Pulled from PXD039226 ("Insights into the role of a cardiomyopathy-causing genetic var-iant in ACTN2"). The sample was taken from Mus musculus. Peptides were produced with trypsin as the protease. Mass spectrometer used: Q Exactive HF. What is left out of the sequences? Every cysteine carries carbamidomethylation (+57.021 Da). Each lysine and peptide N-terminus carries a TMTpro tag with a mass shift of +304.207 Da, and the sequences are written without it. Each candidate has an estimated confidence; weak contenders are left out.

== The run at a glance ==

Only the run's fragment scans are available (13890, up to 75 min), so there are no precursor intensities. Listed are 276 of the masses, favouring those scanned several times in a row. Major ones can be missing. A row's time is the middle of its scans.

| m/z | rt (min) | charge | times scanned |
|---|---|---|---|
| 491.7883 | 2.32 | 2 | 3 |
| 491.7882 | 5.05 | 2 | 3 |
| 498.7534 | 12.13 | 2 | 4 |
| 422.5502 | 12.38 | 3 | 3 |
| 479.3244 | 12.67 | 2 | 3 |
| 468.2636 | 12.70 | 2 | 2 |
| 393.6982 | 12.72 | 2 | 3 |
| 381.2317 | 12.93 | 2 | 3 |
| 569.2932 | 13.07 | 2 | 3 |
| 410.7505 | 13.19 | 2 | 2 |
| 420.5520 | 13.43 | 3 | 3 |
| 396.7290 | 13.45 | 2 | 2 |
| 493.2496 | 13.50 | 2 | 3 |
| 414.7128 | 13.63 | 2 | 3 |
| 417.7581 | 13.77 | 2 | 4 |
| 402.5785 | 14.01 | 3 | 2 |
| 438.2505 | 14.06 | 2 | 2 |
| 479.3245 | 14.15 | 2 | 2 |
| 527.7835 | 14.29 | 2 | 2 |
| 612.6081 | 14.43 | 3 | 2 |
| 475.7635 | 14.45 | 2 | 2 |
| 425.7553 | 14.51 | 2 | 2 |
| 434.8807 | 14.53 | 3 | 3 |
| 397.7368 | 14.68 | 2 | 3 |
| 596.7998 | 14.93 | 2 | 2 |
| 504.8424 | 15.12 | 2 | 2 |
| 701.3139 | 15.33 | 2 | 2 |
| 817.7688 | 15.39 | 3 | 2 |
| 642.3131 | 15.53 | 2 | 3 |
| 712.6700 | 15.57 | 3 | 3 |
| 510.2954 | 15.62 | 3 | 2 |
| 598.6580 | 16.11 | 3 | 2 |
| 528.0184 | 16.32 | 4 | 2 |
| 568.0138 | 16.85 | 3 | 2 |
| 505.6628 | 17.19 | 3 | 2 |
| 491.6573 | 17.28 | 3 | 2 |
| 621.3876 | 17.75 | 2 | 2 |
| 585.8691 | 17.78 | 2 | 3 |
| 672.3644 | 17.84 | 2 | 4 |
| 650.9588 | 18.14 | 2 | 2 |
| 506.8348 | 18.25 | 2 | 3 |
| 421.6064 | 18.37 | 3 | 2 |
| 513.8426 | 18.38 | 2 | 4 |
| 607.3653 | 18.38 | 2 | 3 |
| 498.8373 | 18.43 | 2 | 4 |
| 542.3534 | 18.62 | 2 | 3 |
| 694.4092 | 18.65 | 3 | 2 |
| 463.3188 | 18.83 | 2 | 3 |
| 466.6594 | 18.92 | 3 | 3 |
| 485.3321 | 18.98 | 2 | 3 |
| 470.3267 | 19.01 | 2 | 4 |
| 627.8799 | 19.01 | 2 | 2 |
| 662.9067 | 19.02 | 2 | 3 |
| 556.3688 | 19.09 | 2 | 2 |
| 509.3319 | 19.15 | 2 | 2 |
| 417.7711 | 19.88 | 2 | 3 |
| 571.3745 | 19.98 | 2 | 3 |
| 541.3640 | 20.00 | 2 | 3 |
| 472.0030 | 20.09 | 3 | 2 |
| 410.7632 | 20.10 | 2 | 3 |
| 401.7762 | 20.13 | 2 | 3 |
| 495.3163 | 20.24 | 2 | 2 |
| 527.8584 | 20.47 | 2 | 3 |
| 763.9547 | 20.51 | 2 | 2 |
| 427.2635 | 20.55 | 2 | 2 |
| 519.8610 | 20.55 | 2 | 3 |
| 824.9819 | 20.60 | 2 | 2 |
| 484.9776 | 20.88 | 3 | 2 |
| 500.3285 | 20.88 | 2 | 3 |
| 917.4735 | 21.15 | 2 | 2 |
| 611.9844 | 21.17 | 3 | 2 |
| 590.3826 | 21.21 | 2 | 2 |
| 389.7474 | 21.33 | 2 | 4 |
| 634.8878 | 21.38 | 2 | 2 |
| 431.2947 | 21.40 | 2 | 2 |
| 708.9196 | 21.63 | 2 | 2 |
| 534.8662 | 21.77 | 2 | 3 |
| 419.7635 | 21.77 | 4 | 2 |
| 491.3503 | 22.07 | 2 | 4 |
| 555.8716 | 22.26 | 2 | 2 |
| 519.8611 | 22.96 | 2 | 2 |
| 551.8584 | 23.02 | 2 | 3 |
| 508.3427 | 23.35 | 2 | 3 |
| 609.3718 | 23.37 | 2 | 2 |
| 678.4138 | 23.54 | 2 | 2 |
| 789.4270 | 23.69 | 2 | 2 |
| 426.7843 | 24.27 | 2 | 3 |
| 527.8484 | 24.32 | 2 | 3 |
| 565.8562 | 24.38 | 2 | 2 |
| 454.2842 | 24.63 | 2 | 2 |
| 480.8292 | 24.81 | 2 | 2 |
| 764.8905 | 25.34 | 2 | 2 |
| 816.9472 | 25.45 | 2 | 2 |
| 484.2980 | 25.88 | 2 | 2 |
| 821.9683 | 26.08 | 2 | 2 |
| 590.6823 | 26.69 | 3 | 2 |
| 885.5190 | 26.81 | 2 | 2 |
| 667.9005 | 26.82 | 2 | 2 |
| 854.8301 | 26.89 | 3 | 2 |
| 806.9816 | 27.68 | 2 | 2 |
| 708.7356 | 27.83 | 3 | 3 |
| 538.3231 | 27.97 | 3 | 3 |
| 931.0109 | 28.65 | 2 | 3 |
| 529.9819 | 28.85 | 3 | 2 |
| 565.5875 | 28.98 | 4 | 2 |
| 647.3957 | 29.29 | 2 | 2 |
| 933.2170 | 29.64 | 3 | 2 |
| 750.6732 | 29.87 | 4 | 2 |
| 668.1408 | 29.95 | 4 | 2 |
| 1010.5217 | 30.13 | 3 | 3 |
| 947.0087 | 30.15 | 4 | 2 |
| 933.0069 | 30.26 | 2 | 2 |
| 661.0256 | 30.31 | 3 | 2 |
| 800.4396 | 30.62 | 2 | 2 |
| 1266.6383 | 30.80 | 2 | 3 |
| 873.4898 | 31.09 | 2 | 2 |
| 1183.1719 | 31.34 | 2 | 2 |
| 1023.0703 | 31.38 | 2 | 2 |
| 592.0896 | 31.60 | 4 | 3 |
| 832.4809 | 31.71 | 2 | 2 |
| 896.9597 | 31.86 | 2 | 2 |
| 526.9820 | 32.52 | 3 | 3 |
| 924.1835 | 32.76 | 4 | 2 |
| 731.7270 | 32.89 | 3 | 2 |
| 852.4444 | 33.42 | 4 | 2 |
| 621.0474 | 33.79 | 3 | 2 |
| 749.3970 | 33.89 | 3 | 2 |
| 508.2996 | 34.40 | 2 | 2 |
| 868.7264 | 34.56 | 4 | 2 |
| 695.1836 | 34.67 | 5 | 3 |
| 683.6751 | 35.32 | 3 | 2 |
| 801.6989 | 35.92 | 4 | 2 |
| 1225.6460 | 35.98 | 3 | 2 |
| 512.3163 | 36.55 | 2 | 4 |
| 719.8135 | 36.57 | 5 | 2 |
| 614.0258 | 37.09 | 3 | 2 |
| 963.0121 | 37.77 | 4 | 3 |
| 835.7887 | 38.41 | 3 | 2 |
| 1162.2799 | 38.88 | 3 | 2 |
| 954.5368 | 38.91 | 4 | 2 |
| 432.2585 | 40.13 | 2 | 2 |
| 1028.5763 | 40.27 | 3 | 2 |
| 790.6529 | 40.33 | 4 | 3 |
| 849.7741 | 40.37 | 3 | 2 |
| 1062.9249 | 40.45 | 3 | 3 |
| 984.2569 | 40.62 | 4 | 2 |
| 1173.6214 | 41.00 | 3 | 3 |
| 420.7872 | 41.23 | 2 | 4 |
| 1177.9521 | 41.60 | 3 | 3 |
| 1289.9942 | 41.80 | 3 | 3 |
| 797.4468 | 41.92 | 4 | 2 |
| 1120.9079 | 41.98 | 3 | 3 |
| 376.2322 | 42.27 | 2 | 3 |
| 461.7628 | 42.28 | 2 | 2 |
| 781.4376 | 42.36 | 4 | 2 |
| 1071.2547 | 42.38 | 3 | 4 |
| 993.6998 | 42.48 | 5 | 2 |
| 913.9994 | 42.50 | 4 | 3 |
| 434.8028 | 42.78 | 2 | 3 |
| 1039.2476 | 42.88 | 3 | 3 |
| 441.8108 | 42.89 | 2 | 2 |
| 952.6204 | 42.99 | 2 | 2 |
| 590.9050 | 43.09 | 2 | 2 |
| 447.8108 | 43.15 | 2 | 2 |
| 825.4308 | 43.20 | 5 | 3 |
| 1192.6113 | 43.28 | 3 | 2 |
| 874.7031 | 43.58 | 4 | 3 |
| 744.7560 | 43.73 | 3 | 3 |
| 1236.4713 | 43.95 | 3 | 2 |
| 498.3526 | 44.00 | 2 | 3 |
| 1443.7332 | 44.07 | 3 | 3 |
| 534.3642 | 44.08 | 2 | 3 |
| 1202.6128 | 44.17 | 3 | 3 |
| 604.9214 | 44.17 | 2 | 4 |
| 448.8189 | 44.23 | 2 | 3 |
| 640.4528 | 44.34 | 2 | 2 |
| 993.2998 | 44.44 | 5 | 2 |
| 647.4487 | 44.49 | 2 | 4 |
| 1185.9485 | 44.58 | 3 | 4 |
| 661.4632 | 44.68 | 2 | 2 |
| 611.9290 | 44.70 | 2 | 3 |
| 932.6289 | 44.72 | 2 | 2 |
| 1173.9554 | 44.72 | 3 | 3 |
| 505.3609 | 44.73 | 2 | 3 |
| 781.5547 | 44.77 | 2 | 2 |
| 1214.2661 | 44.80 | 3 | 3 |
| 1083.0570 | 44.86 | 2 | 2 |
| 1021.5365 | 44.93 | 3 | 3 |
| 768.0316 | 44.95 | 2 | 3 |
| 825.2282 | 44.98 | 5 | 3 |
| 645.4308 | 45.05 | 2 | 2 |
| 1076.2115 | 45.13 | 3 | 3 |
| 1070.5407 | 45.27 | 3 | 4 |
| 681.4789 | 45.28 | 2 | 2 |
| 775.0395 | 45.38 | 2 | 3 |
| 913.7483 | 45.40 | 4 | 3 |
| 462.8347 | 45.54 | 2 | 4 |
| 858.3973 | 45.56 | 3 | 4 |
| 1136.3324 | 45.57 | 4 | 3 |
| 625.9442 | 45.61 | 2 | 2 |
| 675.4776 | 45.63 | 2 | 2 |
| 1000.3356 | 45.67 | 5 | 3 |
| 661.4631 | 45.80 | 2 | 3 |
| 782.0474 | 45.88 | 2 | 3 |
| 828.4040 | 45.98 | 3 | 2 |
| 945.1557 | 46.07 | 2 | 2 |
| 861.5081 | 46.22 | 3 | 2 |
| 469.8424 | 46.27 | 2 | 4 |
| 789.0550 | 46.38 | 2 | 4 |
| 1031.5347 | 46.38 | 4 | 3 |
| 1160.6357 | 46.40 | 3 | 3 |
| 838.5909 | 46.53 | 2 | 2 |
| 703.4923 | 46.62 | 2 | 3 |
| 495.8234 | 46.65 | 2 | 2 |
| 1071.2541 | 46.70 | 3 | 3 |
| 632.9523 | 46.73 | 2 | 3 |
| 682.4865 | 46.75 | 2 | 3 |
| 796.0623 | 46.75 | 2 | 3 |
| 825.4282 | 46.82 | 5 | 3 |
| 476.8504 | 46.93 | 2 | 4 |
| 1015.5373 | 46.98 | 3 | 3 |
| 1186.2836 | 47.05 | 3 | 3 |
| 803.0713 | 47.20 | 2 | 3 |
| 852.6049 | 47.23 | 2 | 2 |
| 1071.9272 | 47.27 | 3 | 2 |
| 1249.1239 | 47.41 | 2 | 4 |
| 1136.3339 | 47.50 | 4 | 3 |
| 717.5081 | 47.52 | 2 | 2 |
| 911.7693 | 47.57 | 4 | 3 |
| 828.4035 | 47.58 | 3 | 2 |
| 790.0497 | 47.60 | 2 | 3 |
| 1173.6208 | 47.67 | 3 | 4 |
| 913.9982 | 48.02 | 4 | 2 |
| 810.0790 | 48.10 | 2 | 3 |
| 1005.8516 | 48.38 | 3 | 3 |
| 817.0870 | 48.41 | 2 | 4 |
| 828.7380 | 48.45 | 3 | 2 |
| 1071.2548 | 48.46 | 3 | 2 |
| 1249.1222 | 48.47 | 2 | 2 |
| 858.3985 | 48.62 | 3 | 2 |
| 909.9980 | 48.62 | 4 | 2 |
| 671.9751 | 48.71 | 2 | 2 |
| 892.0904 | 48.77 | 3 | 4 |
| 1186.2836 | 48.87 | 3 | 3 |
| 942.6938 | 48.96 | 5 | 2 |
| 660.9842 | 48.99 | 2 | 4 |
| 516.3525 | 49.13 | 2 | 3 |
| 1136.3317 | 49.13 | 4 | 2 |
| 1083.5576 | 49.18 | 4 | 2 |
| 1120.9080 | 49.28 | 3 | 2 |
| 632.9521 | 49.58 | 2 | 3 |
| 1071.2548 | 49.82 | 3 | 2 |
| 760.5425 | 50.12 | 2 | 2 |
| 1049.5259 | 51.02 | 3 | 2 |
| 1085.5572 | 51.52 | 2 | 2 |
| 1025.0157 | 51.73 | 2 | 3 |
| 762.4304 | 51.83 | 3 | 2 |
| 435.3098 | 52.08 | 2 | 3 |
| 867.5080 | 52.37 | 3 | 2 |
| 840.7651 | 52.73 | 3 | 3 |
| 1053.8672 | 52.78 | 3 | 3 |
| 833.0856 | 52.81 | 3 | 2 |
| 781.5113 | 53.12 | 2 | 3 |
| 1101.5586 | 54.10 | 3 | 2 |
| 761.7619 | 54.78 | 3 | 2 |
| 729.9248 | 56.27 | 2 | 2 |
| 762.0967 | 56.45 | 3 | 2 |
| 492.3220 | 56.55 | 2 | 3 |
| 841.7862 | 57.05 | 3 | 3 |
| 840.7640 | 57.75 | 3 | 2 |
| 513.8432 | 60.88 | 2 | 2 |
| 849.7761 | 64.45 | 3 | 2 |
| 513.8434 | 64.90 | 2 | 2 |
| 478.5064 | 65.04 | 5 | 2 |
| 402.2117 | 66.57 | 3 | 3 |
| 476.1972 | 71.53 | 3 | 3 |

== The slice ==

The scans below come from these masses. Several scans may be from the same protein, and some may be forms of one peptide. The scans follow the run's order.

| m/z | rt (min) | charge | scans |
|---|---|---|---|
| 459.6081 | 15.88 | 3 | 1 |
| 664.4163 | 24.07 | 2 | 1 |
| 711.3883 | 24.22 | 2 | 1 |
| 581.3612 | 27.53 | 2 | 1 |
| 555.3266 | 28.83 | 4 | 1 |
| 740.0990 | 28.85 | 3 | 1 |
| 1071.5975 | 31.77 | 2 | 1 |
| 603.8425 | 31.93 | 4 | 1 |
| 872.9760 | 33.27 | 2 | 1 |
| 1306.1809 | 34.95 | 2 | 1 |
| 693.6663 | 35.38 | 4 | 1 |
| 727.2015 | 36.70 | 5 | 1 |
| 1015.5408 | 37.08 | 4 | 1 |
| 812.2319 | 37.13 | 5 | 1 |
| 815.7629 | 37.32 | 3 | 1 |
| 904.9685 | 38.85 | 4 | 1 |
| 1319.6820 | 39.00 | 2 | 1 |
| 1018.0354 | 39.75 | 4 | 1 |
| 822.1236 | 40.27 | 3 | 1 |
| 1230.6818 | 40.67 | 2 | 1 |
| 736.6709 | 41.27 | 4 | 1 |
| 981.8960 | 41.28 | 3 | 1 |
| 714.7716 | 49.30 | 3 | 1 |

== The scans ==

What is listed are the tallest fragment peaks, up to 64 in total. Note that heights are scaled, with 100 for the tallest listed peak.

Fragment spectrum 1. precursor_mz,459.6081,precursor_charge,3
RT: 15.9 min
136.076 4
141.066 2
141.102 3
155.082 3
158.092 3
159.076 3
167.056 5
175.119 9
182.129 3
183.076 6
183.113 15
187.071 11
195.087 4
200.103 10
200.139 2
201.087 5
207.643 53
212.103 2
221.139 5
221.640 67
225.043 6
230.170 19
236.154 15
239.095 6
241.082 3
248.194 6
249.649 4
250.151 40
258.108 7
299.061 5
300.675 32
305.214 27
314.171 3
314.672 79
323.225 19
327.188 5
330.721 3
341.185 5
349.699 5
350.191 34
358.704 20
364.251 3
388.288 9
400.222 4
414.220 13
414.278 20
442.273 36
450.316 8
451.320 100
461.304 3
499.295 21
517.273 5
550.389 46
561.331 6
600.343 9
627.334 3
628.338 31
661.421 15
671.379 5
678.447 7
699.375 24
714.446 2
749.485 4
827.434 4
Fragment ions: {"int GE-28": 159.076, "int EA-18": 183.076, "int GE": 187.071, "int AQ": 200.103, "int EA": 201.087, "b1^2": 221.640, "b2^2": 250.151, "int GEA": 258.108, "intact tag": 305.214, "b3^2": 314.672, "b4-18^2": 341.185, "b4^2": 350.191, "b5^2": 414.220, "a1": 414.278, "b1": 442.273, "y1": 451.320, "b2": 499.295, "y2": 550.389, "a3": 600.343, "b3": 628.338, "y3-17": 661.421, "a4": 671.379, "y3": 678.447, "b4": 699.375, "y4": 749.485, "b5": 827.434}
Plausible peptides:
* HGEAQVK (almost certain)
Protein: Phosphoglycerate mutase 1 (Pgam1, Q9DBJ1)

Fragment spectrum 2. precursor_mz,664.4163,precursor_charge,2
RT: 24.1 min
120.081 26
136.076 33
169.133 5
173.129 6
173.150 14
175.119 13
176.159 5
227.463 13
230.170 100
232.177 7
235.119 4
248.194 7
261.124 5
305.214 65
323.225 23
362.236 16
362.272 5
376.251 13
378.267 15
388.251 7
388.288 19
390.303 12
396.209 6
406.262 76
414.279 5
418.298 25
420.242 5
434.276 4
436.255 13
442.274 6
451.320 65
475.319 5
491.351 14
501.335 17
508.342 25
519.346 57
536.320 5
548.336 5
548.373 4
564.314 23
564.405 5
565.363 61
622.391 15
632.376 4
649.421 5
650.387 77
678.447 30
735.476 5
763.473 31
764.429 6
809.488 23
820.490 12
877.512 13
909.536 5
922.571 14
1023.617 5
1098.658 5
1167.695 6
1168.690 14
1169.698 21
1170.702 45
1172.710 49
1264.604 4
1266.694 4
Fragment ions: {"intact tag": 305.214, "a1": 378.267, "b1": 406.262, "y1": 451.320, "a2": 491.351, "b2-18": 501.335, "y2": 508.342, "b2": 519.346, "y3-17": 548.336, "y3": 565.363, "a3": 622.391, "b3-18": 632.376, "b3": 650.387, "y4": 678.447, "a4": 735.476, "b4": 763.473, "y5": 809.488, "b5": 820.490, "b6": 877.512, "y6": 922.571}
Plausible peptides:
* TIMIGGK (almost certain)
Protein: Glycogen phosphorylase, muscle form (Pygm, Q9WUB3)

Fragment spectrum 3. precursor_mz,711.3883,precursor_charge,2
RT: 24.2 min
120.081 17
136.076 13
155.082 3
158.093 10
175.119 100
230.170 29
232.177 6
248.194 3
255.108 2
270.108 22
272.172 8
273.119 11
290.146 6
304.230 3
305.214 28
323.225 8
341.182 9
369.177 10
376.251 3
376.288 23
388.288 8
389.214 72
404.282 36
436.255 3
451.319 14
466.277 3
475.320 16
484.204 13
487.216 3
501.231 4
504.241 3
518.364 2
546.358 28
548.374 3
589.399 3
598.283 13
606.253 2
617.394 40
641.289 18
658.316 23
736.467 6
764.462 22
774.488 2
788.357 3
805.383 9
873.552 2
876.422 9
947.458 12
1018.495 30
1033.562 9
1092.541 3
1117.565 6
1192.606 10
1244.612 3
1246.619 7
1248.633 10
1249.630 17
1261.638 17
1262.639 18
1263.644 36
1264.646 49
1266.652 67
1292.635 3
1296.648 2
Fragment ions: {"imm F": 120.081, "int PG": 155.082, "y1-17": 158.093, "y1": 175.119, "int PGD": 270.108, "y2-17": 273.119, "y2": 290.146, "intact tag": 305.214, "int PGDV": 369.177, "a1": 376.288, "y3": 389.214, "b1": 404.282, "b2": 475.320, "int PGDVD": 484.204, "y4-17": 487.216, "y4": 504.241, "a3": 518.364, "b3": 546.358, "a4": 589.399, "b4": 617.394, "y6-17": 641.289, "y6": 658.316, "a5": 736.467, "b5": 764.462, "y7-17": 788.357, "y7": 805.383, "y8": 876.422, "y9": 947.458, "y10": 1018.495, "b8": 1033.562}
Plausible peptides:
* VAAAFPGDVDR (almost certain)
Protein: Glycogen phosphorylase, muscle form (Pygm, Q9WUB3)

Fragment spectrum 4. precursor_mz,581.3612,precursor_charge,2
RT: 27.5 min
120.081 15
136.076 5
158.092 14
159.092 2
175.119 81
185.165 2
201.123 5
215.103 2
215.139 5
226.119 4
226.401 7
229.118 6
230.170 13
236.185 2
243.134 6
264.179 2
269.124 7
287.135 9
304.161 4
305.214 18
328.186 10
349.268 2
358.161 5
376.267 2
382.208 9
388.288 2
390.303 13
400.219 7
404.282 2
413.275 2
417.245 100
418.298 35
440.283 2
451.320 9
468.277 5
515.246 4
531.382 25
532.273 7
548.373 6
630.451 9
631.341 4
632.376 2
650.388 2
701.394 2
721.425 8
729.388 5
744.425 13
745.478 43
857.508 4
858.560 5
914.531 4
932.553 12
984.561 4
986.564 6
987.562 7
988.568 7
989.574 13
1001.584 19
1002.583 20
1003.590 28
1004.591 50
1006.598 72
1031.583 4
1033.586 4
Fragment ions: {"y1-17": 158.092, "y1": 175.119, "int DL-28": 201.123, "int VD": 215.103, "int LE-28": 215.139, "int DL": 229.118, "int LE": 243.134, "y2-17": 287.135, "y2": 304.161, "intact tag": 305.214, "int LVD": 328.186, "int DLE": 358.161, "a1": 390.303, "y3-17": 400.219, "y3": 417.245, "b1": 418.298, "y4-17": 515.246, "b2": 531.382, "y4": 532.273, "b3": 630.451, "y5": 631.341, "y6": 744.425, "b4": 745.478, "b5": 858.560}
Plausible peptides:
* ILVDLER (almost certain)
Protein: Glycogen phosphorylase, muscle form (Pygm, Q9WUB3)

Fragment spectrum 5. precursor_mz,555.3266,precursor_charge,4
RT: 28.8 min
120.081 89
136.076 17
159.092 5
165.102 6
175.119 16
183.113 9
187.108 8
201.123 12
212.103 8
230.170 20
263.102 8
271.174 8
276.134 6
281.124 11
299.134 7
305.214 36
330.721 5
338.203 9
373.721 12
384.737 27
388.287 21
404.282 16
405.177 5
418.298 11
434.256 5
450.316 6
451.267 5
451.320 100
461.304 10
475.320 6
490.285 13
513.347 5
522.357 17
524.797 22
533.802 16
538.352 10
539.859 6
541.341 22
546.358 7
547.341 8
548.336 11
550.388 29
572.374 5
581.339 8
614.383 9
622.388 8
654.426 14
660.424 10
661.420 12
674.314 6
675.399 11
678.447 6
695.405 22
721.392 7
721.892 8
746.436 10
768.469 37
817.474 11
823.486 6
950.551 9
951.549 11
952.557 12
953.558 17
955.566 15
Fragment ions: {"imm F": 120.081, "int SL-18": 183.113, "int SL": 201.123, "int NP": 212.103, "int FD": 263.102, "b2^2": 271.174, "int PNS-18": 281.124, "int PNS": 299.134, "intact tag": 305.214, "b4^2": 384.737, "b1": 404.282, "y1": 451.320, "b6^2": 490.285, "a2": 513.347, "b7-18^2": 524.797, "b7^2": 533.802, "b2": 541.341, "y2": 550.388, "b8-18^2": 581.339, "b3": 654.426, "y3-17": 661.420, "int PNSLFD": 674.314, "y3": 678.447, "b10^2": 721.392, "b10^2 iso1": 721.892, "b4": 768.469}
Plausible peptides:
* VHINPNSLFDVQVK (almost certain)
Protein: Glycogen phosphorylase, muscle form (Pygm, Q9WUB3)

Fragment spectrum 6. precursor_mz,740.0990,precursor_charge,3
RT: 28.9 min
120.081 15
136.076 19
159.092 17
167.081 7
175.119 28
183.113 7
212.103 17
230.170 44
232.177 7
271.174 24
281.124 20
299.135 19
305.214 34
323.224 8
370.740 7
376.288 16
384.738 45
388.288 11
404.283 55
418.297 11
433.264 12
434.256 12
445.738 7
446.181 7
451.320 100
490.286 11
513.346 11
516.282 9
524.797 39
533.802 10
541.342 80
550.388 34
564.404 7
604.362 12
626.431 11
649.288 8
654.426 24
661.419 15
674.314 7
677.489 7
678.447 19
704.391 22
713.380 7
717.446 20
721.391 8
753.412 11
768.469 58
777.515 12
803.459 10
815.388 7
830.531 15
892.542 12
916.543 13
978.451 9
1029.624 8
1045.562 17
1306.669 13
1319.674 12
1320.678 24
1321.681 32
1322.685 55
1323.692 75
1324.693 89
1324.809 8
Same neutral mass as scan 5, in a different charge state and at about the same time. Recurring here: that scan's b4, b4^2, b6^2, b7^2, b10^2, y1, y2 and y3.
Fragment ions: {"imm F": 120.081, "int NP": 212.103, "b2^2": 271.174, "int PNS-18": 281.124, "int PNS": 299.135, "intact tag": 305.214, "a1": 376.288, "b4^2": 384.738, "b1": 404.283, "b5^2": 433.264, "y1": 451.320, "b6^2": 490.286, "a2": 513.346, "b7-18^2": 524.797, "b7^2": 533.802, "b2": 541.342, "y2": 550.388, "a3": 626.431, "b3": 654.426, "y3-17": 661.419, "int PNSLFD": 674.314, "y3": 678.447, "b10^2": 721.391, "b4": 768.469, "y4": 777.515, "y5": 892.542}
Plausible peptides:
* VHINPNSLFDVQVK (almost certain)
Protein: Glycogen phosphorylase, muscle form (Pygm, Q9WUB3)
Looks chimeric with: EGLLLWCQR, 2+, precursor 739.91. Ions: y1 175.119, b3 604.362, y4 649.288, b4 717.446, b5 830.531, y8 1045.562

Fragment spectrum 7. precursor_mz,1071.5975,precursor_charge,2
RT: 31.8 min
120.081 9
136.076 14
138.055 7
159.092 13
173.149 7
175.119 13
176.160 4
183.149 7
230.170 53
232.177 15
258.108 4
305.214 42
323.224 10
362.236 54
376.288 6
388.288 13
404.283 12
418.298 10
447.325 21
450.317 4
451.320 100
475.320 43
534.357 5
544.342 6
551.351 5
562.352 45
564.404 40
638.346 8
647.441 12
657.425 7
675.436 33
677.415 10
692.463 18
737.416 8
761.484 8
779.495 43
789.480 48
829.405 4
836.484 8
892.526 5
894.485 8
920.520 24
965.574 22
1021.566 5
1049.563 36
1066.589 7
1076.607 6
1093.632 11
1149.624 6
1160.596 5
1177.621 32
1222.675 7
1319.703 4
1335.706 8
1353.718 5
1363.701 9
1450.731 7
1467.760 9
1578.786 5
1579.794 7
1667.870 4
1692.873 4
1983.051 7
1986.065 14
Fragment ions: {"imm W": 159.092, "int EQ": 258.108, "intact tag": 305.214, "b1": 362.236, "a2": 447.325, "y1": 451.320, "b2": 475.320, "a3": 534.357, "b3-18": 544.342, "b3": 562.352, "y2": 564.404, "a4": 647.441, "b4-18": 657.425, "b4": 675.436, "y3": 692.463, "y4-18": 761.484, "y4": 779.495, "b5": 789.480, "a6": 892.526, "b6": 920.520, "y5": 965.574, "a7": 1021.566, "b7": 1049.563, "y6-17": 1076.607, "y6": 1093.632, "a8": 1149.624, "b8-17": 1160.596, "b8": 1177.621, "y7": 1222.675, "y8-18": 1335.706, "y8": 1353.718, "b9": 1363.701, "b10": 1450.731, "y9": 1467.760, "b11": 1578.786, "b11 iso1": 1579.794, "y11": 1667.870}
Plausible peptides:
* GISLNMEQWSQLK (almost certain)
Protein: Activated RNA polymerase II transcriptional coactivator p15 (Sub1, P11031)

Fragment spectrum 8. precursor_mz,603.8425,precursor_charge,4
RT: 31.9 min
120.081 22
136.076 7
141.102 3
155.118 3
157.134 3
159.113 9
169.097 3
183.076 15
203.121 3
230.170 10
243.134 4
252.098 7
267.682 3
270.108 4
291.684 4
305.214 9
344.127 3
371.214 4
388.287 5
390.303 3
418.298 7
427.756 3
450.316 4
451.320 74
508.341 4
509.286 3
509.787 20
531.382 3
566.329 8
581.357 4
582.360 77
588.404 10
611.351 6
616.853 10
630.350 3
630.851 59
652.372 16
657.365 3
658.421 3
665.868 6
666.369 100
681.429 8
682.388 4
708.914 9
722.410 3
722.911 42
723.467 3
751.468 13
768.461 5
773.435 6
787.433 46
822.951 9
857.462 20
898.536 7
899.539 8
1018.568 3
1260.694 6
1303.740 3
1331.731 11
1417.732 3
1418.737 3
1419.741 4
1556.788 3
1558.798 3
Fragment ions: {"int IE": 243.134, "y2^2": 291.684, "intact tag": 305.214, "int PMD": 344.127, "y1": 451.320, "b6^2": 509.787, "b7^2": 566.329, "y2": 582.360, "b8^2": 630.851, "b9-18^2": 657.365, "b3-17": 658.421, "b9^2": 666.369, "y3": 681.429, "b10^2": 722.911, "y4": 768.461, "b11^2": 787.433, "b12^2": 822.951, "b13-18^2": 857.462, "b6": 1018.568, "b8": 1260.694, "a9": 1303.740, "b9": 1331.731}
Plausible peptides:
* TIRPMDIEAIEASVMK (almost certain)
Protein: Pyruvate dehydrogenase E1 component subunit beta, mitochondrial (Pdhb, Q9D051)

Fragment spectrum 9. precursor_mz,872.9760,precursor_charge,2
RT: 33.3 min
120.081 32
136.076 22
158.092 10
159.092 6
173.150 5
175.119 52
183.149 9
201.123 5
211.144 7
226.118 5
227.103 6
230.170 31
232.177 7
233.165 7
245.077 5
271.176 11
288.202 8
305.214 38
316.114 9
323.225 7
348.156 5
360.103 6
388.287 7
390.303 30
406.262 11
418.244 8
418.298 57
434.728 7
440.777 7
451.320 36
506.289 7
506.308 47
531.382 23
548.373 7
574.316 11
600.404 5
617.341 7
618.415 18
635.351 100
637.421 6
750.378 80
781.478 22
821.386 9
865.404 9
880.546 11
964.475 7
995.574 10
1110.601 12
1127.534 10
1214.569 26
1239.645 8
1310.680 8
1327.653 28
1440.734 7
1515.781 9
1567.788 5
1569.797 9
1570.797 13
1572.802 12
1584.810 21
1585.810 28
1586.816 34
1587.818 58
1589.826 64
Fragment ions: {"imm F": 120.081, "imm Y": 136.076, "y1-17": 158.092, "y1": 175.119, "int LS": 201.123, "int DE": 245.077, "y2-17": 271.176, "y2": 288.202, "intact tag": 305.214, "int DEA": 316.114, "int EAF": 348.156, "int DDE": 360.103, "a1": 390.303, "y3-17": 418.244, "b1": 418.298, "y4": 506.308, "b2": 531.382, "b3-18": 600.404, "y5-18": 617.341, "b3": 618.415, "y5": 635.351, "y6": 750.378, "b4": 781.478, "y7": 865.404, "b5": 880.546, "y8": 964.475, "b6": 995.574, "b7": 1110.601, "y9": 1127.534, "y10": 1214.569, "b8": 1239.645, "b9": 1310.680, "y11": 1327.653}
Plausible peptides:
* LLSYVDDEAFIR (almost certain)
Protein: Glycogen phosphorylase, muscle form (Pygm, Q9WUB3)

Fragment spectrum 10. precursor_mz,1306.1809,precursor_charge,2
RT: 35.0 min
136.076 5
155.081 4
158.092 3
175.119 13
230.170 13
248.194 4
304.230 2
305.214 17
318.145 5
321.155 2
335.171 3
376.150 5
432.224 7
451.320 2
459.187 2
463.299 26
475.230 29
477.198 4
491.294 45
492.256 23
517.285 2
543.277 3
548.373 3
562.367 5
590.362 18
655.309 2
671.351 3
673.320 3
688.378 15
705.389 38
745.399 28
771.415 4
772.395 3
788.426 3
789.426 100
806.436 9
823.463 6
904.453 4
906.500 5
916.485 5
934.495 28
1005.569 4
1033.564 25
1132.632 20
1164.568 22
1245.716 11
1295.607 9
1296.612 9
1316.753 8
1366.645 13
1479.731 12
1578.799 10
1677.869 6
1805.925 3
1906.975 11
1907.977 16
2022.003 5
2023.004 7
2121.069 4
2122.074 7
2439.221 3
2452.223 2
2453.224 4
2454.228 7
Fragment ions: {"imm Y": 136.076, "int PG": 155.081, "y1-17": 158.092, "y1": 175.119, "intact tag": 305.214, "int PGY": 318.145, "y2-17": 321.155, "int PYD": 376.150, "a1": 463.299, "y4-17": 475.230, "int PYDT": 477.198, "b1": 491.294, "y4": 492.256, "a2": 562.367, "b2": 590.362, "y6-17": 671.351, "int PYDTPV": 673.320, "y6": 688.378, "b3": 705.389, "y7-18": 771.415, "y7-17": 772.395, "b4-18": 788.426, "y7": 789.426, "b4": 806.436, "y8": 904.453, "a5": 906.500, "b5-18": 916.485, "b5": 934.495, "a6": 1005.569, "b6": 1033.564, "b7": 1132.632, "y10": 1164.568, "b8": 1245.716, "y11": 1295.607, "y11 iso1": 1296.612, "b9": 1316.753, "y12": 1366.645, "y13": 1479.731, "y14": 1578.799, "y15": 1677.869, "y16": 1805.925, "y17": 1906.975, "y17 iso1": 1907.977, "y18": 2022.003, "y18 iso1": 2023.004, "y19": 2121.069, "y19 iso1": 2122.074}
Plausible peptides:
* WVDTQVVLAMPYDTPVPGYR (almost certain)
Protein: Glycogen phosphorylase, muscle form (Pygm, Q9WUB3)

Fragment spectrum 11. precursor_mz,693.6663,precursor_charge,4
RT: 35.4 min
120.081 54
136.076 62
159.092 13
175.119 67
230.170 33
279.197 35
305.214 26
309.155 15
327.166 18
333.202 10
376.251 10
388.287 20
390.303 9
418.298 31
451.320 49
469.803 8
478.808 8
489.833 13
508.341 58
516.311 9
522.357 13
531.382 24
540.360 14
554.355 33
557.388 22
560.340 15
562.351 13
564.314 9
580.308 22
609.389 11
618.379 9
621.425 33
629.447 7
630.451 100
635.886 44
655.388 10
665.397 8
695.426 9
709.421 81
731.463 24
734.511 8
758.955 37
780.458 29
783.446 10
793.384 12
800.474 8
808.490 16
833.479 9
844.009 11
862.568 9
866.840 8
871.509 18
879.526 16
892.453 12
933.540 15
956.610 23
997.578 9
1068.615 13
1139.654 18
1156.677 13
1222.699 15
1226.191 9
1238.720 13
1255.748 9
Fragment ions: {"imm F": 120.081, "imm Y": 136.076, "y1": 175.119, "y4^2": 279.197, "intact tag": 305.214, "a1": 390.303, "b1": 418.298, "b3^2": 489.833, "y4-17": 540.360, "b4^2": 554.355, "y4": 557.388, "b5^2": 635.886, "y5-17": 655.388, "b6^2": 709.421, "b7^2": 758.955, "y6-17": 783.446, "y6": 800.474, "b8^2": 808.490, "b9^2": 844.009, "b10^2": 879.526, "y8-17": 997.578, "y9-17": 1068.615, "y10-17": 1139.654, "y10": 1156.677, "y11-17": 1238.720, "y11": 1255.748}
Plausible peptides:
* LKQEYFVVAATLQDIIRR (almost certain)
Protein: Glycogen phosphorylase, muscle form (Pygm, Q9WUB3) (or a close relative)

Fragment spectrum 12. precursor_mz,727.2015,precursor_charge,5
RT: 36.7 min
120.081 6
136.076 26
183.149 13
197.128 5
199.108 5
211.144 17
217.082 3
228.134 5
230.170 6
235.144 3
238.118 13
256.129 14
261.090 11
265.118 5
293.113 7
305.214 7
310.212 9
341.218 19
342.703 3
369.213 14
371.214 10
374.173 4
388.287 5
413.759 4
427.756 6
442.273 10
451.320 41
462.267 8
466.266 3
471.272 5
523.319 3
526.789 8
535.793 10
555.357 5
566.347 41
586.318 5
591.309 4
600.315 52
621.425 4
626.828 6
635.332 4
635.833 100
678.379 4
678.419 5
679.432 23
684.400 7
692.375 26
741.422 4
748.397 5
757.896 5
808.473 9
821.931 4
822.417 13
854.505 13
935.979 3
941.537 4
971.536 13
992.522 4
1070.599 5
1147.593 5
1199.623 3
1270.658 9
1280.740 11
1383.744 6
Fragment ions: {"imm Y": 136.076, "int LP-28": 183.149, "int PT": 199.108, "int LP": 211.144, "int SE": 217.082, "int LN": 228.134, "int PTG-18": 238.118, "int PTG": 256.129, "int ME": 261.090, "int YE-28": 265.118, "int YE": 293.113, "intact tag": 305.214, "int PIV": 310.212, "int LNL": 341.218, "b3^2": 342.703, "int LPTG": 369.213, "b4^2": 371.214, "int IME": 374.173, "b5^2": 427.756, "b1": 442.273, "y1": 451.320, "b6-18^2": 462.267, "int PTGIP": 466.266, "b6^2": 471.272, "b7-18^2": 526.789, "b7^2": 535.793, "b2": 555.357, "y2": 566.347, "b8-18^2": 591.309, "b8^2": 600.315, "b9-18^2": 626.828, "b9^2": 635.833, "y3": 679.432, "b3": 684.400, "b10^2": 692.375, "b4": 741.422, "b11^2": 757.896, "y4": 808.473, "b12^2": 822.417, "b5": 854.505, "b14^2": 935.979, "b6": 941.537, "y5": 971.536, "b15^2": 992.522, "b8": 1199.623, "b9": 1270.658, "y8": 1280.740, "b10": 1383.744}
Plausible peptides:
* HLEGLSEEAIMELNLPTGIPIVYELDK (almost certain)
Protein: Phosphoglycerate mutase 1 (Pgam1, Q9DBJ1)

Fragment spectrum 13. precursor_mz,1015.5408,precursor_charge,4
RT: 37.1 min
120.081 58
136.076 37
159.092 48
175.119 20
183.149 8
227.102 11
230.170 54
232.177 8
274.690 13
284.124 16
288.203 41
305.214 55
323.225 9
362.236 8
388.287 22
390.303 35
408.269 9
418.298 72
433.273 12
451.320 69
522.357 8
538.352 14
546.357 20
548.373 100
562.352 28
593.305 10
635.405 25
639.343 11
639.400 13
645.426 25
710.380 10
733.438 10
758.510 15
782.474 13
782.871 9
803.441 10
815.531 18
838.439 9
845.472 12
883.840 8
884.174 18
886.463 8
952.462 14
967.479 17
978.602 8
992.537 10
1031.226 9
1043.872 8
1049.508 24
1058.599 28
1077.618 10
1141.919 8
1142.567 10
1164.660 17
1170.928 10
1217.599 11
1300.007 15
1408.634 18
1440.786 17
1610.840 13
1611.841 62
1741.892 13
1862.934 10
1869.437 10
Fragment ions: {"imm F": 120.081, "imm Y": 136.076, "y2^2": 274.690, "intact tag": 305.214, "b1": 362.236, "y1": 451.320, "y2": 548.373, "y3": 635.405, "b3": 639.343, "b4": 710.380, "y4": 782.474, "b10^2": 782.871, "b5": 838.439, "y20^3": 883.840, "y20^3 iso1": 884.174, "b13^2": 952.462, "b6": 967.479, "y16^2": 1077.618, "b16-17^2": 1142.567, "b9": 1408.634}
Plausible peptides:
* GYNAQEYYDRIPELRQIIEQLSSGFFSPK via the M+2 peak (highly likely)
Protein: Glycogen phosphorylase, muscle form (Pygm, Q9WUB3)

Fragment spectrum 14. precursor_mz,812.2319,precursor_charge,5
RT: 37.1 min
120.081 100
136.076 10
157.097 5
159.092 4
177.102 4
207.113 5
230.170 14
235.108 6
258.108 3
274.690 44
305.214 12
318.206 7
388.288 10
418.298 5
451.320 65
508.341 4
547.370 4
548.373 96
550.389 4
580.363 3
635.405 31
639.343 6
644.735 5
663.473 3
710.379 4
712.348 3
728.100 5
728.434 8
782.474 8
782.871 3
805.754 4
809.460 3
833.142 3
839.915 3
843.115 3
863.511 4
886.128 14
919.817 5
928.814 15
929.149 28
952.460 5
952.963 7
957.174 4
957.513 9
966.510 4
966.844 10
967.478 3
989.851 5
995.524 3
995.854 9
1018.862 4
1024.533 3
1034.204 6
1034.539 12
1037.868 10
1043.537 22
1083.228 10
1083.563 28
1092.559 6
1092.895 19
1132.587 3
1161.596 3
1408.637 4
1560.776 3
Fragment ions: {"imm F": 120.081, "imm Y": 136.076, "int FS-28": 207.113, "int FS": 235.108, "int QE": 258.108, "y2^2": 274.690, "intact tag": 305.214, "y3^2": 318.206, "y1": 451.320, "y2": 548.373, "y3": 635.405, "b3": 639.343, "b4": 710.379, "y4": 782.474, "b10^2": 782.871, "b18^3": 843.115, "b19^3": 886.128, "b20^3": 928.814, "b20^3 iso1": 929.149, "b13^2": 952.460, "b13^2 iso1": 952.963, "b21^3": 966.510, "b21^3 iso1": 966.844, "b6": 967.478, "b22^3": 995.524, "b22^3 iso1": 995.854, "b23^3": 1024.533, "b24^3": 1043.537, "b25^3": 1092.559, "b25^3 iso1": 1092.895, "b9": 1408.637}
Plausible peptides:
* GYNAQEYYDRIPELRQIIEQLSSGFFSPK (almost certain)
Protein: Glycogen phosphorylase, muscle form (Pygm, Q9WUB3)

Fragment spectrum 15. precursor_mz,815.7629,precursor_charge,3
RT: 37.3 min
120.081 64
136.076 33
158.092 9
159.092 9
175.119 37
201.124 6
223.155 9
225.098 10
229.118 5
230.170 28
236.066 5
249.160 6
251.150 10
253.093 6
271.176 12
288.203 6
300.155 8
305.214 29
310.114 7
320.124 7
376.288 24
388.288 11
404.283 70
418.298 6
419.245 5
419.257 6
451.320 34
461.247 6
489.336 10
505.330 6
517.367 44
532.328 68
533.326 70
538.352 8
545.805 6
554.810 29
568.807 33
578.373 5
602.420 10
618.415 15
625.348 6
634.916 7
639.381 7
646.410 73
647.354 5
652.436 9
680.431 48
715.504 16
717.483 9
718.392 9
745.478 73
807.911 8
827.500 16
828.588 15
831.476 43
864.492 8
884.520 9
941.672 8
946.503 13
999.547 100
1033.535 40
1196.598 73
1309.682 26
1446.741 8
Fragment ions: {"imm F": 120.081, "imm Y": 136.076, "y1-17": 158.092, "y1": 175.119, "int DL-28": 201.124, "int HL-28": 223.155, "int DH-28": 225.098, "int DL": 229.118, "int HL": 251.150, "int DH": 253.093, "y2-17": 271.176, "y2": 288.203, "int DLA": 300.155, "intact tag": 305.214, "int GDH": 310.114, "int FGD": 320.124, "a1": 376.288, "b1": 404.283, "y3": 419.245, "b2": 517.367, "y4": 532.328, "b7^2": 568.807, "b8^2": 625.348, "y5": 647.354, "a3": 652.436, "b3": 680.431, "y6": 718.392, "b11^2": 807.911, "b4": 827.500, "y7": 831.476, "b5": 884.520, "y8": 946.503, "b6": 999.547, "y9": 1033.535, "y10": 1196.598, "y11": 1309.682, "y12": 1446.741}
Plausible peptides:
* VLYFGDHLYSDLADLMLR (almost certain)
Protein: 5'-nucleotidase domain containing 2 (Nt5dc2, A0A2I3BR81)

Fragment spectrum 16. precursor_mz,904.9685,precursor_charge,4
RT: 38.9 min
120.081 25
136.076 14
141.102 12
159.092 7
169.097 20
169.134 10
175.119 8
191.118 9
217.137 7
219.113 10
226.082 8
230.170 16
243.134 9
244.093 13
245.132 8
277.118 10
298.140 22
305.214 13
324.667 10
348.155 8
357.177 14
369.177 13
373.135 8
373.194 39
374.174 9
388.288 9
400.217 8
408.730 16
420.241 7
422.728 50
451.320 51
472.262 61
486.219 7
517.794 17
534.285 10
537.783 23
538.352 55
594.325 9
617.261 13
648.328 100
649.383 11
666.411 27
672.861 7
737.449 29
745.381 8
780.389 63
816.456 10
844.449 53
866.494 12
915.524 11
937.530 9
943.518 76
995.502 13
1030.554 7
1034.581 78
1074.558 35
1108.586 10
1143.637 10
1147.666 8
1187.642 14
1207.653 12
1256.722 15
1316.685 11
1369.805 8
Fragment ions: {"imm F": 120.081, "imm Y": 136.076, "int PA-28": 141.102, "int PA": 169.097, "int AF-28": 191.118, "int ML-28": 217.137, "int AF": 219.113, "int EN-18": 226.082, "int LE": 243.134, "int EN": 244.093, "int ML": 245.132, "int FE": 277.118, "int PAE": 298.140, "intact tag": 305.214, "int AFE": 348.155, "int LEN": 357.177, "int PAEA": 369.177, "int ENE": 373.135, "int MLE": 374.174, "b1": 420.241, "y1": 451.320, "int LENE": 486.219, "y7^2": 517.794, "b2": 534.285, "y2": 538.352, "b3": 648.328, "y3-17": 649.383, "y3": 666.411, "y4": 737.449, "b4": 745.381, "a5": 816.456, "b5": 844.449, "y5": 866.494, "a6": 915.524, "y6": 937.530, "b6": 943.518, "y7": 1034.581, "b7": 1074.558, "y8": 1147.666, "b8": 1187.642, "b9": 1316.685}
Plausible peptides:
* DNNPVVMLENELMYGVAFELPAEAQSK (almost certain)
Protein: Pyruvate dehydrogenase E1 component subunit beta, mitochondrial (Pdhb, Q9D051)

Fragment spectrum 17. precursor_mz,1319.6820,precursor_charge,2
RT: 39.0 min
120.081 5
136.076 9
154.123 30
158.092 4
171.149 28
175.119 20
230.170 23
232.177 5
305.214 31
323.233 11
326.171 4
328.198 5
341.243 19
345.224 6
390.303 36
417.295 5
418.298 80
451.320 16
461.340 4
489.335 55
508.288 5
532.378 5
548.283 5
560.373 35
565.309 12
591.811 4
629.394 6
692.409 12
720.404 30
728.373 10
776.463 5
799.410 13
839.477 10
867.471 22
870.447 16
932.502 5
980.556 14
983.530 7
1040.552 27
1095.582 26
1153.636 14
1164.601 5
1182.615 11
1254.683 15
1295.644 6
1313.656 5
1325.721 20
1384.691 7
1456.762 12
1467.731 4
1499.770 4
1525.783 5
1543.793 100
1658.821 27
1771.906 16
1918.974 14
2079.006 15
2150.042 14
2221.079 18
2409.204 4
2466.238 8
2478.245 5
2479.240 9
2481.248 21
Fragment ions: {"imm F": 120.081, "imm Y": 136.076, "y1-17": 158.092, "y1": 175.119, "intact tag": 305.214, "y3-17": 328.198, "y3": 345.224, "a1": 390.303, "b1": 418.298, "a2": 461.340, "b2": 489.335, "y4": 508.288, "a3": 532.378, "y5-17": 548.283, "b3": 560.373, "y5": 565.309, "a4": 692.409, "b4": 720.404, "y6": 728.373, "y7": 799.410, "a5": 839.477, "b5": 867.471, "y8": 870.447, "b6": 980.556, "y9": 983.530, "y10": 1040.552, "b7": 1095.582, "y11": 1153.636, "b8-18": 1164.601, "b8": 1182.615, "y12": 1254.683, "b9-18": 1295.644, "b9": 1313.656, "y13": 1325.721, "b10": 1384.691, "y14": 1456.762, "b11-18": 1467.731, "y15-18": 1525.783, "y15": 1543.793, "y16": 1658.821, "y17": 1771.906, "y18": 1918.974, "y19": 2079.006, "y20": 2150.042, "y21": 2221.079}
Plausible peptides:
* LAACFLDSMATLGLAAYGYGIR (almost certain)
Protein: Glycogen phosphorylase, muscle form (Pygm, Q9WUB3) (or a close relative)

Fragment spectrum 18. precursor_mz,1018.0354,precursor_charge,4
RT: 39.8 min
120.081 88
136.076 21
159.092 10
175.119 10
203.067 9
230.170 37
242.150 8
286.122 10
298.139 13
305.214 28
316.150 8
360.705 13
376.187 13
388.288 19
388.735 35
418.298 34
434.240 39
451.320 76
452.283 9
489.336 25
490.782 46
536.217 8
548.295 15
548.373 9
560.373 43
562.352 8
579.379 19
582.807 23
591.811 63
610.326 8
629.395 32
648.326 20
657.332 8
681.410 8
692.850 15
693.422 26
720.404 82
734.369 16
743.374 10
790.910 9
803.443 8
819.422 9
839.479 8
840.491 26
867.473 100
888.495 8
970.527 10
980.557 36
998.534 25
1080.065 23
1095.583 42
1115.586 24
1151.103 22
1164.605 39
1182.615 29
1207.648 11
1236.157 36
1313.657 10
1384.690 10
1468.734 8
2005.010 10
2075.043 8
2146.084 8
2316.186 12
Relative to scan 17, this peptide measures about 1430.76 Da heavier. The peaks in common include that scan's b3, b4, b5, b6, b7, b8, b9 and b10.
Fragment ions: {"imm F": 120.081, "imm Y": 136.076, "int DS": 203.067, "int GLA": 242.150, "int LDS-18": 298.139, "intact tag": 305.214, "int LDS": 316.150, "int FLD": 376.187, "b1": 418.298, "y1": 451.320, "b2": 489.336, "int CFLD": 536.217, "b3": 560.373, "y2-17": 562.352, "y2": 579.379, "y3": 693.422, "b4": 720.404, "y10^2": 803.443, "a5": 839.479, "y4": 840.491, "b5": 867.473, "y12^2": 888.495, "b6": 980.557, "y14^2": 998.534, "y15^2": 1080.065, "b7": 1095.583, "y16^2": 1115.586, "y17^2": 1151.103, "b8-18": 1164.605, "b8": 1182.615, "y18^2": 1207.648, "y19^2": 1236.157, "b9": 1313.657, "b10": 1384.690}
Plausible peptides:
* LAACFLDSMATLGLAAYGYGIRYEFGIFNQK (almost certain)
Protein: Glycogen phosphorylase, muscle form (Pygm, Q9WUB3) (or a close relative)

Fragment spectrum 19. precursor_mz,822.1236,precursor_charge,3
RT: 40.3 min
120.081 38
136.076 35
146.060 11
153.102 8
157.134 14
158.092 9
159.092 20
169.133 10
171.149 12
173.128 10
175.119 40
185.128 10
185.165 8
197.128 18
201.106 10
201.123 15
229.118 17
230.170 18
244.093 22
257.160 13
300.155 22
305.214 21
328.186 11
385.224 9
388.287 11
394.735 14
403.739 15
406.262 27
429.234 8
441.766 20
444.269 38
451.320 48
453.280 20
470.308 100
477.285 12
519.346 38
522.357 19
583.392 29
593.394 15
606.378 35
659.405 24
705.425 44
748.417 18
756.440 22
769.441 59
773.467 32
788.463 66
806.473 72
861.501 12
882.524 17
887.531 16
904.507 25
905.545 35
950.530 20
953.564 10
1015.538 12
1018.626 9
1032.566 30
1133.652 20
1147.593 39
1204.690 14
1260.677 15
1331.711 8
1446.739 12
Fragment ions: {"int AI-28": 157.134, "y1-17": 158.092, "imm W": 159.092, "int PV-28": 169.133, "int TV-28": 173.128, "y1": 175.119, "int AI": 185.128, "int PV": 197.128, "int TV": 201.123, "int LD": 229.118, "int DQ": 244.093, "y2-17": 257.160, "int LDA": 300.155, "intact tag": 305.214, "int VLD": 328.186, "b1": 406.262, "int TVLD": 429.234, "y4-17": 453.280, "y4": 470.308, "b2": 519.346, "y5": 583.392, "b3": 705.425, "y6-17": 756.440, "y6": 773.467, "b4-18": 788.463, "b4": 806.473, "b5-18": 887.531, "y7": 904.507, "b5": 905.545, "y8-17": 1015.538, "b6": 1018.626, "y8": 1032.566, "b7": 1133.652, "y9": 1147.593, "b8": 1204.690, "y10": 1260.677, "y11": 1331.711, "y12": 1446.739}
Plausible peptides:
* TLWTVLDAIDQMW(kyn)LPVVR (highly likely)
Protein: Phosphoglycerate mutase 1 (Pgam1, Q9DBJ1)

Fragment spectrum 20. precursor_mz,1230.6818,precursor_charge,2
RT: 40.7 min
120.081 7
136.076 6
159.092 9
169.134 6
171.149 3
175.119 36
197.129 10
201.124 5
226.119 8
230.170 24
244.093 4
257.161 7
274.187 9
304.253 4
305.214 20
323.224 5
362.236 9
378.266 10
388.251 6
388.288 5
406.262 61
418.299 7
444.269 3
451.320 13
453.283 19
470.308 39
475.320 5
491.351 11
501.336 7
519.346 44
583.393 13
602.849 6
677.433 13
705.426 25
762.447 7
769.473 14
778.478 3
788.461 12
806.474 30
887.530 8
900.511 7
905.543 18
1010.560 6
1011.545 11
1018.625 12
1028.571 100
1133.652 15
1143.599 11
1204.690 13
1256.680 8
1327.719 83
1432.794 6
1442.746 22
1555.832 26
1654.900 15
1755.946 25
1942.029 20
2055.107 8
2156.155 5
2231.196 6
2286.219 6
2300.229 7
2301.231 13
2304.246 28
Against scan 19, this peptide measures about 4.00 Da lighter. Recurring here: scan 19's b4, b5, b6, b7, b8, y1, y4 and y5. Moved by the same mass: scan 19's y6 to 769.473, y7 to 900.511, y8 to 1028.571, y9 to 1143.599, y10 to 1256.680.
Fragment ions: {"imm W": 159.092, "int PV-28": 169.134, "y1": 175.119, "int PV": 197.129, "int TV": 201.124, "int DQ": 244.093, "y2-17": 257.161, "y2": 274.187, "intact tag": 305.214, "a1": 378.266, "b1": 406.262, "y4-17": 453.283, "y4": 470.308, "a2": 491.351, "b2-18": 501.336, "b2": 519.346, "y5": 583.393, "a3": 677.433, "b3": 705.426, "y6": 769.473, "a4": 778.478, "b4-18": 788.461, "b4": 806.474, "b5-18": 887.530, "y7": 900.511, "b5": 905.543, "y8-17": 1011.545, "b6": 1018.625, "y8": 1028.571, "b7": 1133.652, "y9": 1143.599, "b8": 1204.690, "y10": 1256.680, "y11": 1327.719, "b10": 1432.794, "y12": 1442.746, "y13": 1555.832, "y14": 1654.900, "y15": 1755.946, "y16": 1942.029, "y17": 2055.107}
Plausible peptides:
* TLWTVLDAIDQMWLPVVR (almost certain)
Protein: Phosphoglycerate mutase 1 (Pgam1, Q9DBJ1)

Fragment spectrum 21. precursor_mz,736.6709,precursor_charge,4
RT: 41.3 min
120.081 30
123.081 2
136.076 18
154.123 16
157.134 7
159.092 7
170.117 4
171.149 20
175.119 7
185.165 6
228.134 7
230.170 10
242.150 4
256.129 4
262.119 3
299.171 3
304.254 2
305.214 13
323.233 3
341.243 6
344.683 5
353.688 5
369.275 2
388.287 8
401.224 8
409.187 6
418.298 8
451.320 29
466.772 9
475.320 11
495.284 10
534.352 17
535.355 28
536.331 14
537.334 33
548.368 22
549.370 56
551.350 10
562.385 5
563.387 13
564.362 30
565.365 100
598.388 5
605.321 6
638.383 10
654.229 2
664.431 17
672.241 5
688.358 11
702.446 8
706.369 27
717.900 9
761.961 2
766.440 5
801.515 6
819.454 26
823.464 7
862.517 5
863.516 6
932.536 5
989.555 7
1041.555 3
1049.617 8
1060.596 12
Fragment ions: {"imm F": 120.081, "int LGA": 242.150, "int AIN": 299.171, "intact tag": 305.214, "int NFF": 409.187, "y1": 451.320, "y7-18^2": 537.334, "y2": 565.365, "b3": 605.321, "y3": 664.431, "b4-18": 688.358, "b4": 706.369, "b5": 819.454, "b6": 932.536, "b7": 989.555, "b8": 1060.596}
Plausible peptides:
* NGETLLGAINFFIASVNTLVNK (highly likely)
Protein: Arfaptin-1 (Arfip1, G5E8V9)
Looks chimeric with: GLYQGFSVSVQGIIIYR, 3+, precursor 735.42. Ions: y1 175.119, b2 475.320, b3 638.383, b4 766.440, b5 823.464, y7 862.517

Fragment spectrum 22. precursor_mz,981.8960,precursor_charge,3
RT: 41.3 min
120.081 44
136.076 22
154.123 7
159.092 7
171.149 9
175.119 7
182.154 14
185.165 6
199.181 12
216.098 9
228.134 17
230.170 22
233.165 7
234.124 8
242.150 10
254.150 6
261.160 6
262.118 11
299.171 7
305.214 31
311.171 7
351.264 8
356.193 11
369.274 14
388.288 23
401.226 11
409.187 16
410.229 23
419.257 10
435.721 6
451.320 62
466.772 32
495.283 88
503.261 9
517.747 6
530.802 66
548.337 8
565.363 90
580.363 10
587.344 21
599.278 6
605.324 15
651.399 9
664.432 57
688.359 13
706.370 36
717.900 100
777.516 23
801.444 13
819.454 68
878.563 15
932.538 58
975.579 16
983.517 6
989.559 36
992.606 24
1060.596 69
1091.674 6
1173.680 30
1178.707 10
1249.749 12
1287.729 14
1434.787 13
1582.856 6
The same neutral mass as scan 21, in a different charge state and at about the same time. Shared peaks include that scan's b4, b5, b6, b7, b8, y1, y2 and y3.
Fragment ions: {"imm F": 120.081, "int NT": 216.098, "int IN": 228.134, "int FI-28": 233.165, "int NF-28": 234.124, "int LGA": 242.150, "int FI": 261.160, "int NF": 262.118, "int AIN": 299.171, "intact tag": 305.214, "int GAIN": 356.193, "int NFF": 409.187, "b1": 419.257, "y1": 451.320, "y2-17": 548.337, "y2": 565.363, "b3": 605.324, "y3": 664.432, "b4-18": 688.359, "b4": 706.370, "y4": 777.516, "b5-18": 801.444, "b5": 819.454, "y5": 878.563, "b6": 932.538, "y6-17": 975.579, "b7": 989.559, "y6": 992.606, "b8": 1060.596, "y7": 1091.674, "b9": 1173.680, "y8": 1178.707, "y9": 1249.749, "b10": 1287.729, "b11": 1434.787}
Plausible peptides:
* NGETLLGAINFFIASVNTLVNK (almost certain)
Protein: Arfaptin-1 (Arfip1, G5E8V9)

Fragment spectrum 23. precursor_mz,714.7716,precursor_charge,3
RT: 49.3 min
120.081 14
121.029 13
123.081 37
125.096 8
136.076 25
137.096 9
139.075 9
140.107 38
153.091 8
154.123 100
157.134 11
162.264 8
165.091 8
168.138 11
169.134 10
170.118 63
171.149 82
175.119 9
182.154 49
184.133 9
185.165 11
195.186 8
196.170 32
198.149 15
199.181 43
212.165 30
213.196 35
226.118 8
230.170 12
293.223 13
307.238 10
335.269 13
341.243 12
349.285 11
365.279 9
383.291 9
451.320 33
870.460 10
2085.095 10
Fragment ions: none made
Plausible peptides: no reliable match

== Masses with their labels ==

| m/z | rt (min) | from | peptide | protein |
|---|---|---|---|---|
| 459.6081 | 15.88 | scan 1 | HGEAQVK | Pgam1 |
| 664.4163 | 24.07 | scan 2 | TIMIGGK | Pygm |
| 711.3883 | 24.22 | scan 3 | VAAAFPGDVDR | Pygm |
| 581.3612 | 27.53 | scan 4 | ILVDLER | Pygm |
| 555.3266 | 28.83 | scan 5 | VHINPNSLFDVQVK | Pygm |
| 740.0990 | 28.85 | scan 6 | VHINPNSLFDVQVK | Pygm |
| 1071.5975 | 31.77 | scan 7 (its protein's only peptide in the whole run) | GISLNMEQWSQLK | Sub1 (rests on one peptide) |
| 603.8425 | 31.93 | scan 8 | TIRPMDIEAIEASVMK | Pdhb |
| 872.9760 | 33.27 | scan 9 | LLSYVDDEAFIR | Pygm |
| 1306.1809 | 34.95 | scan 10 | WVDTQVVLAMPYDTPVPGYR | Pygm |
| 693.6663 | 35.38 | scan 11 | LKQEYFVVAATLQDIIRR | Pygm (or a close relative) |
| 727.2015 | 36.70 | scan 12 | HLEGLSEEAIMELNLPTGIPIVYELDK | Pgam1 |
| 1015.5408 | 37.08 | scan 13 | GYNAQEYYDRIPELRQIIEQLSSGFFSPK via the M+2 peak | Pygm |
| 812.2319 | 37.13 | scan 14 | GYNAQEYYDRIPELRQIIEQLSSGFFSPK | Pygm |
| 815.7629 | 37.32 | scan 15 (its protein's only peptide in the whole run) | VLYFGDHLYSDLADLMLR | Nt5dc2 (rests on one peptide) |
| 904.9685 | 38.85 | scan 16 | DNNPVVMLENELMYGVAFELPAEAQSK | Pdhb |
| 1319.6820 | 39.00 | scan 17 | LAACFLDSMATLGLAAYGYGIR | Pygm (or a close relative) |
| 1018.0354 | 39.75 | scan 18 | LAACFLDSMATLGLAAYGYGIRYEFGIFNQK | Pygm (or a close relative) |
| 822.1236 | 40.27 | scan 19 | TLWTVLDAIDQMW(kyn)LPVVR | Pgam1 |
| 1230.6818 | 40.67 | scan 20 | TLWTVLDAIDQMWLPVVR | Pgam1 |
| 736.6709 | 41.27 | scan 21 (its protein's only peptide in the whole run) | NGETLLGAINFFIASVNTLVNK | Arfip1 (rests on one peptide) |
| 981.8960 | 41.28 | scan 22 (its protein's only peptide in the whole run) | NGETLLGAINFFIASVNTLVNK | Arfip1 (rests on one peptide) |
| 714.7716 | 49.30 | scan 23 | unknown | - |

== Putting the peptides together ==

- Scans 1, 12, 19 and 20: 3 peptides of Phosphoglycerate mutase 1 (Pgam1, Q9DBJ1). These scans cover residues 66-83, 107-113 and 196-222 of its 254 residues.
- Scans 2, 3, 4, 5, 6, 9, 10, 11, 13, 14, 17 and 18: 10 peptides of Glycogen phosphorylase, muscle form (Pygm, Q9WUB3). These scans cover residues 140-170, 216-235, 294-311, 353-359, 415-425, 522-533, 556-569, 603-609 and 726-754 of its 842 residues. 3 of the peptides could also come from a close relative.
- Scans 8 and 16: 2 peptides of Pyruvate dehydrogenase E1 component subunit beta, mitochondrial (Pdhb, Q9D051). These scans cover residues 193-219 and 270-285 of its 359 residues.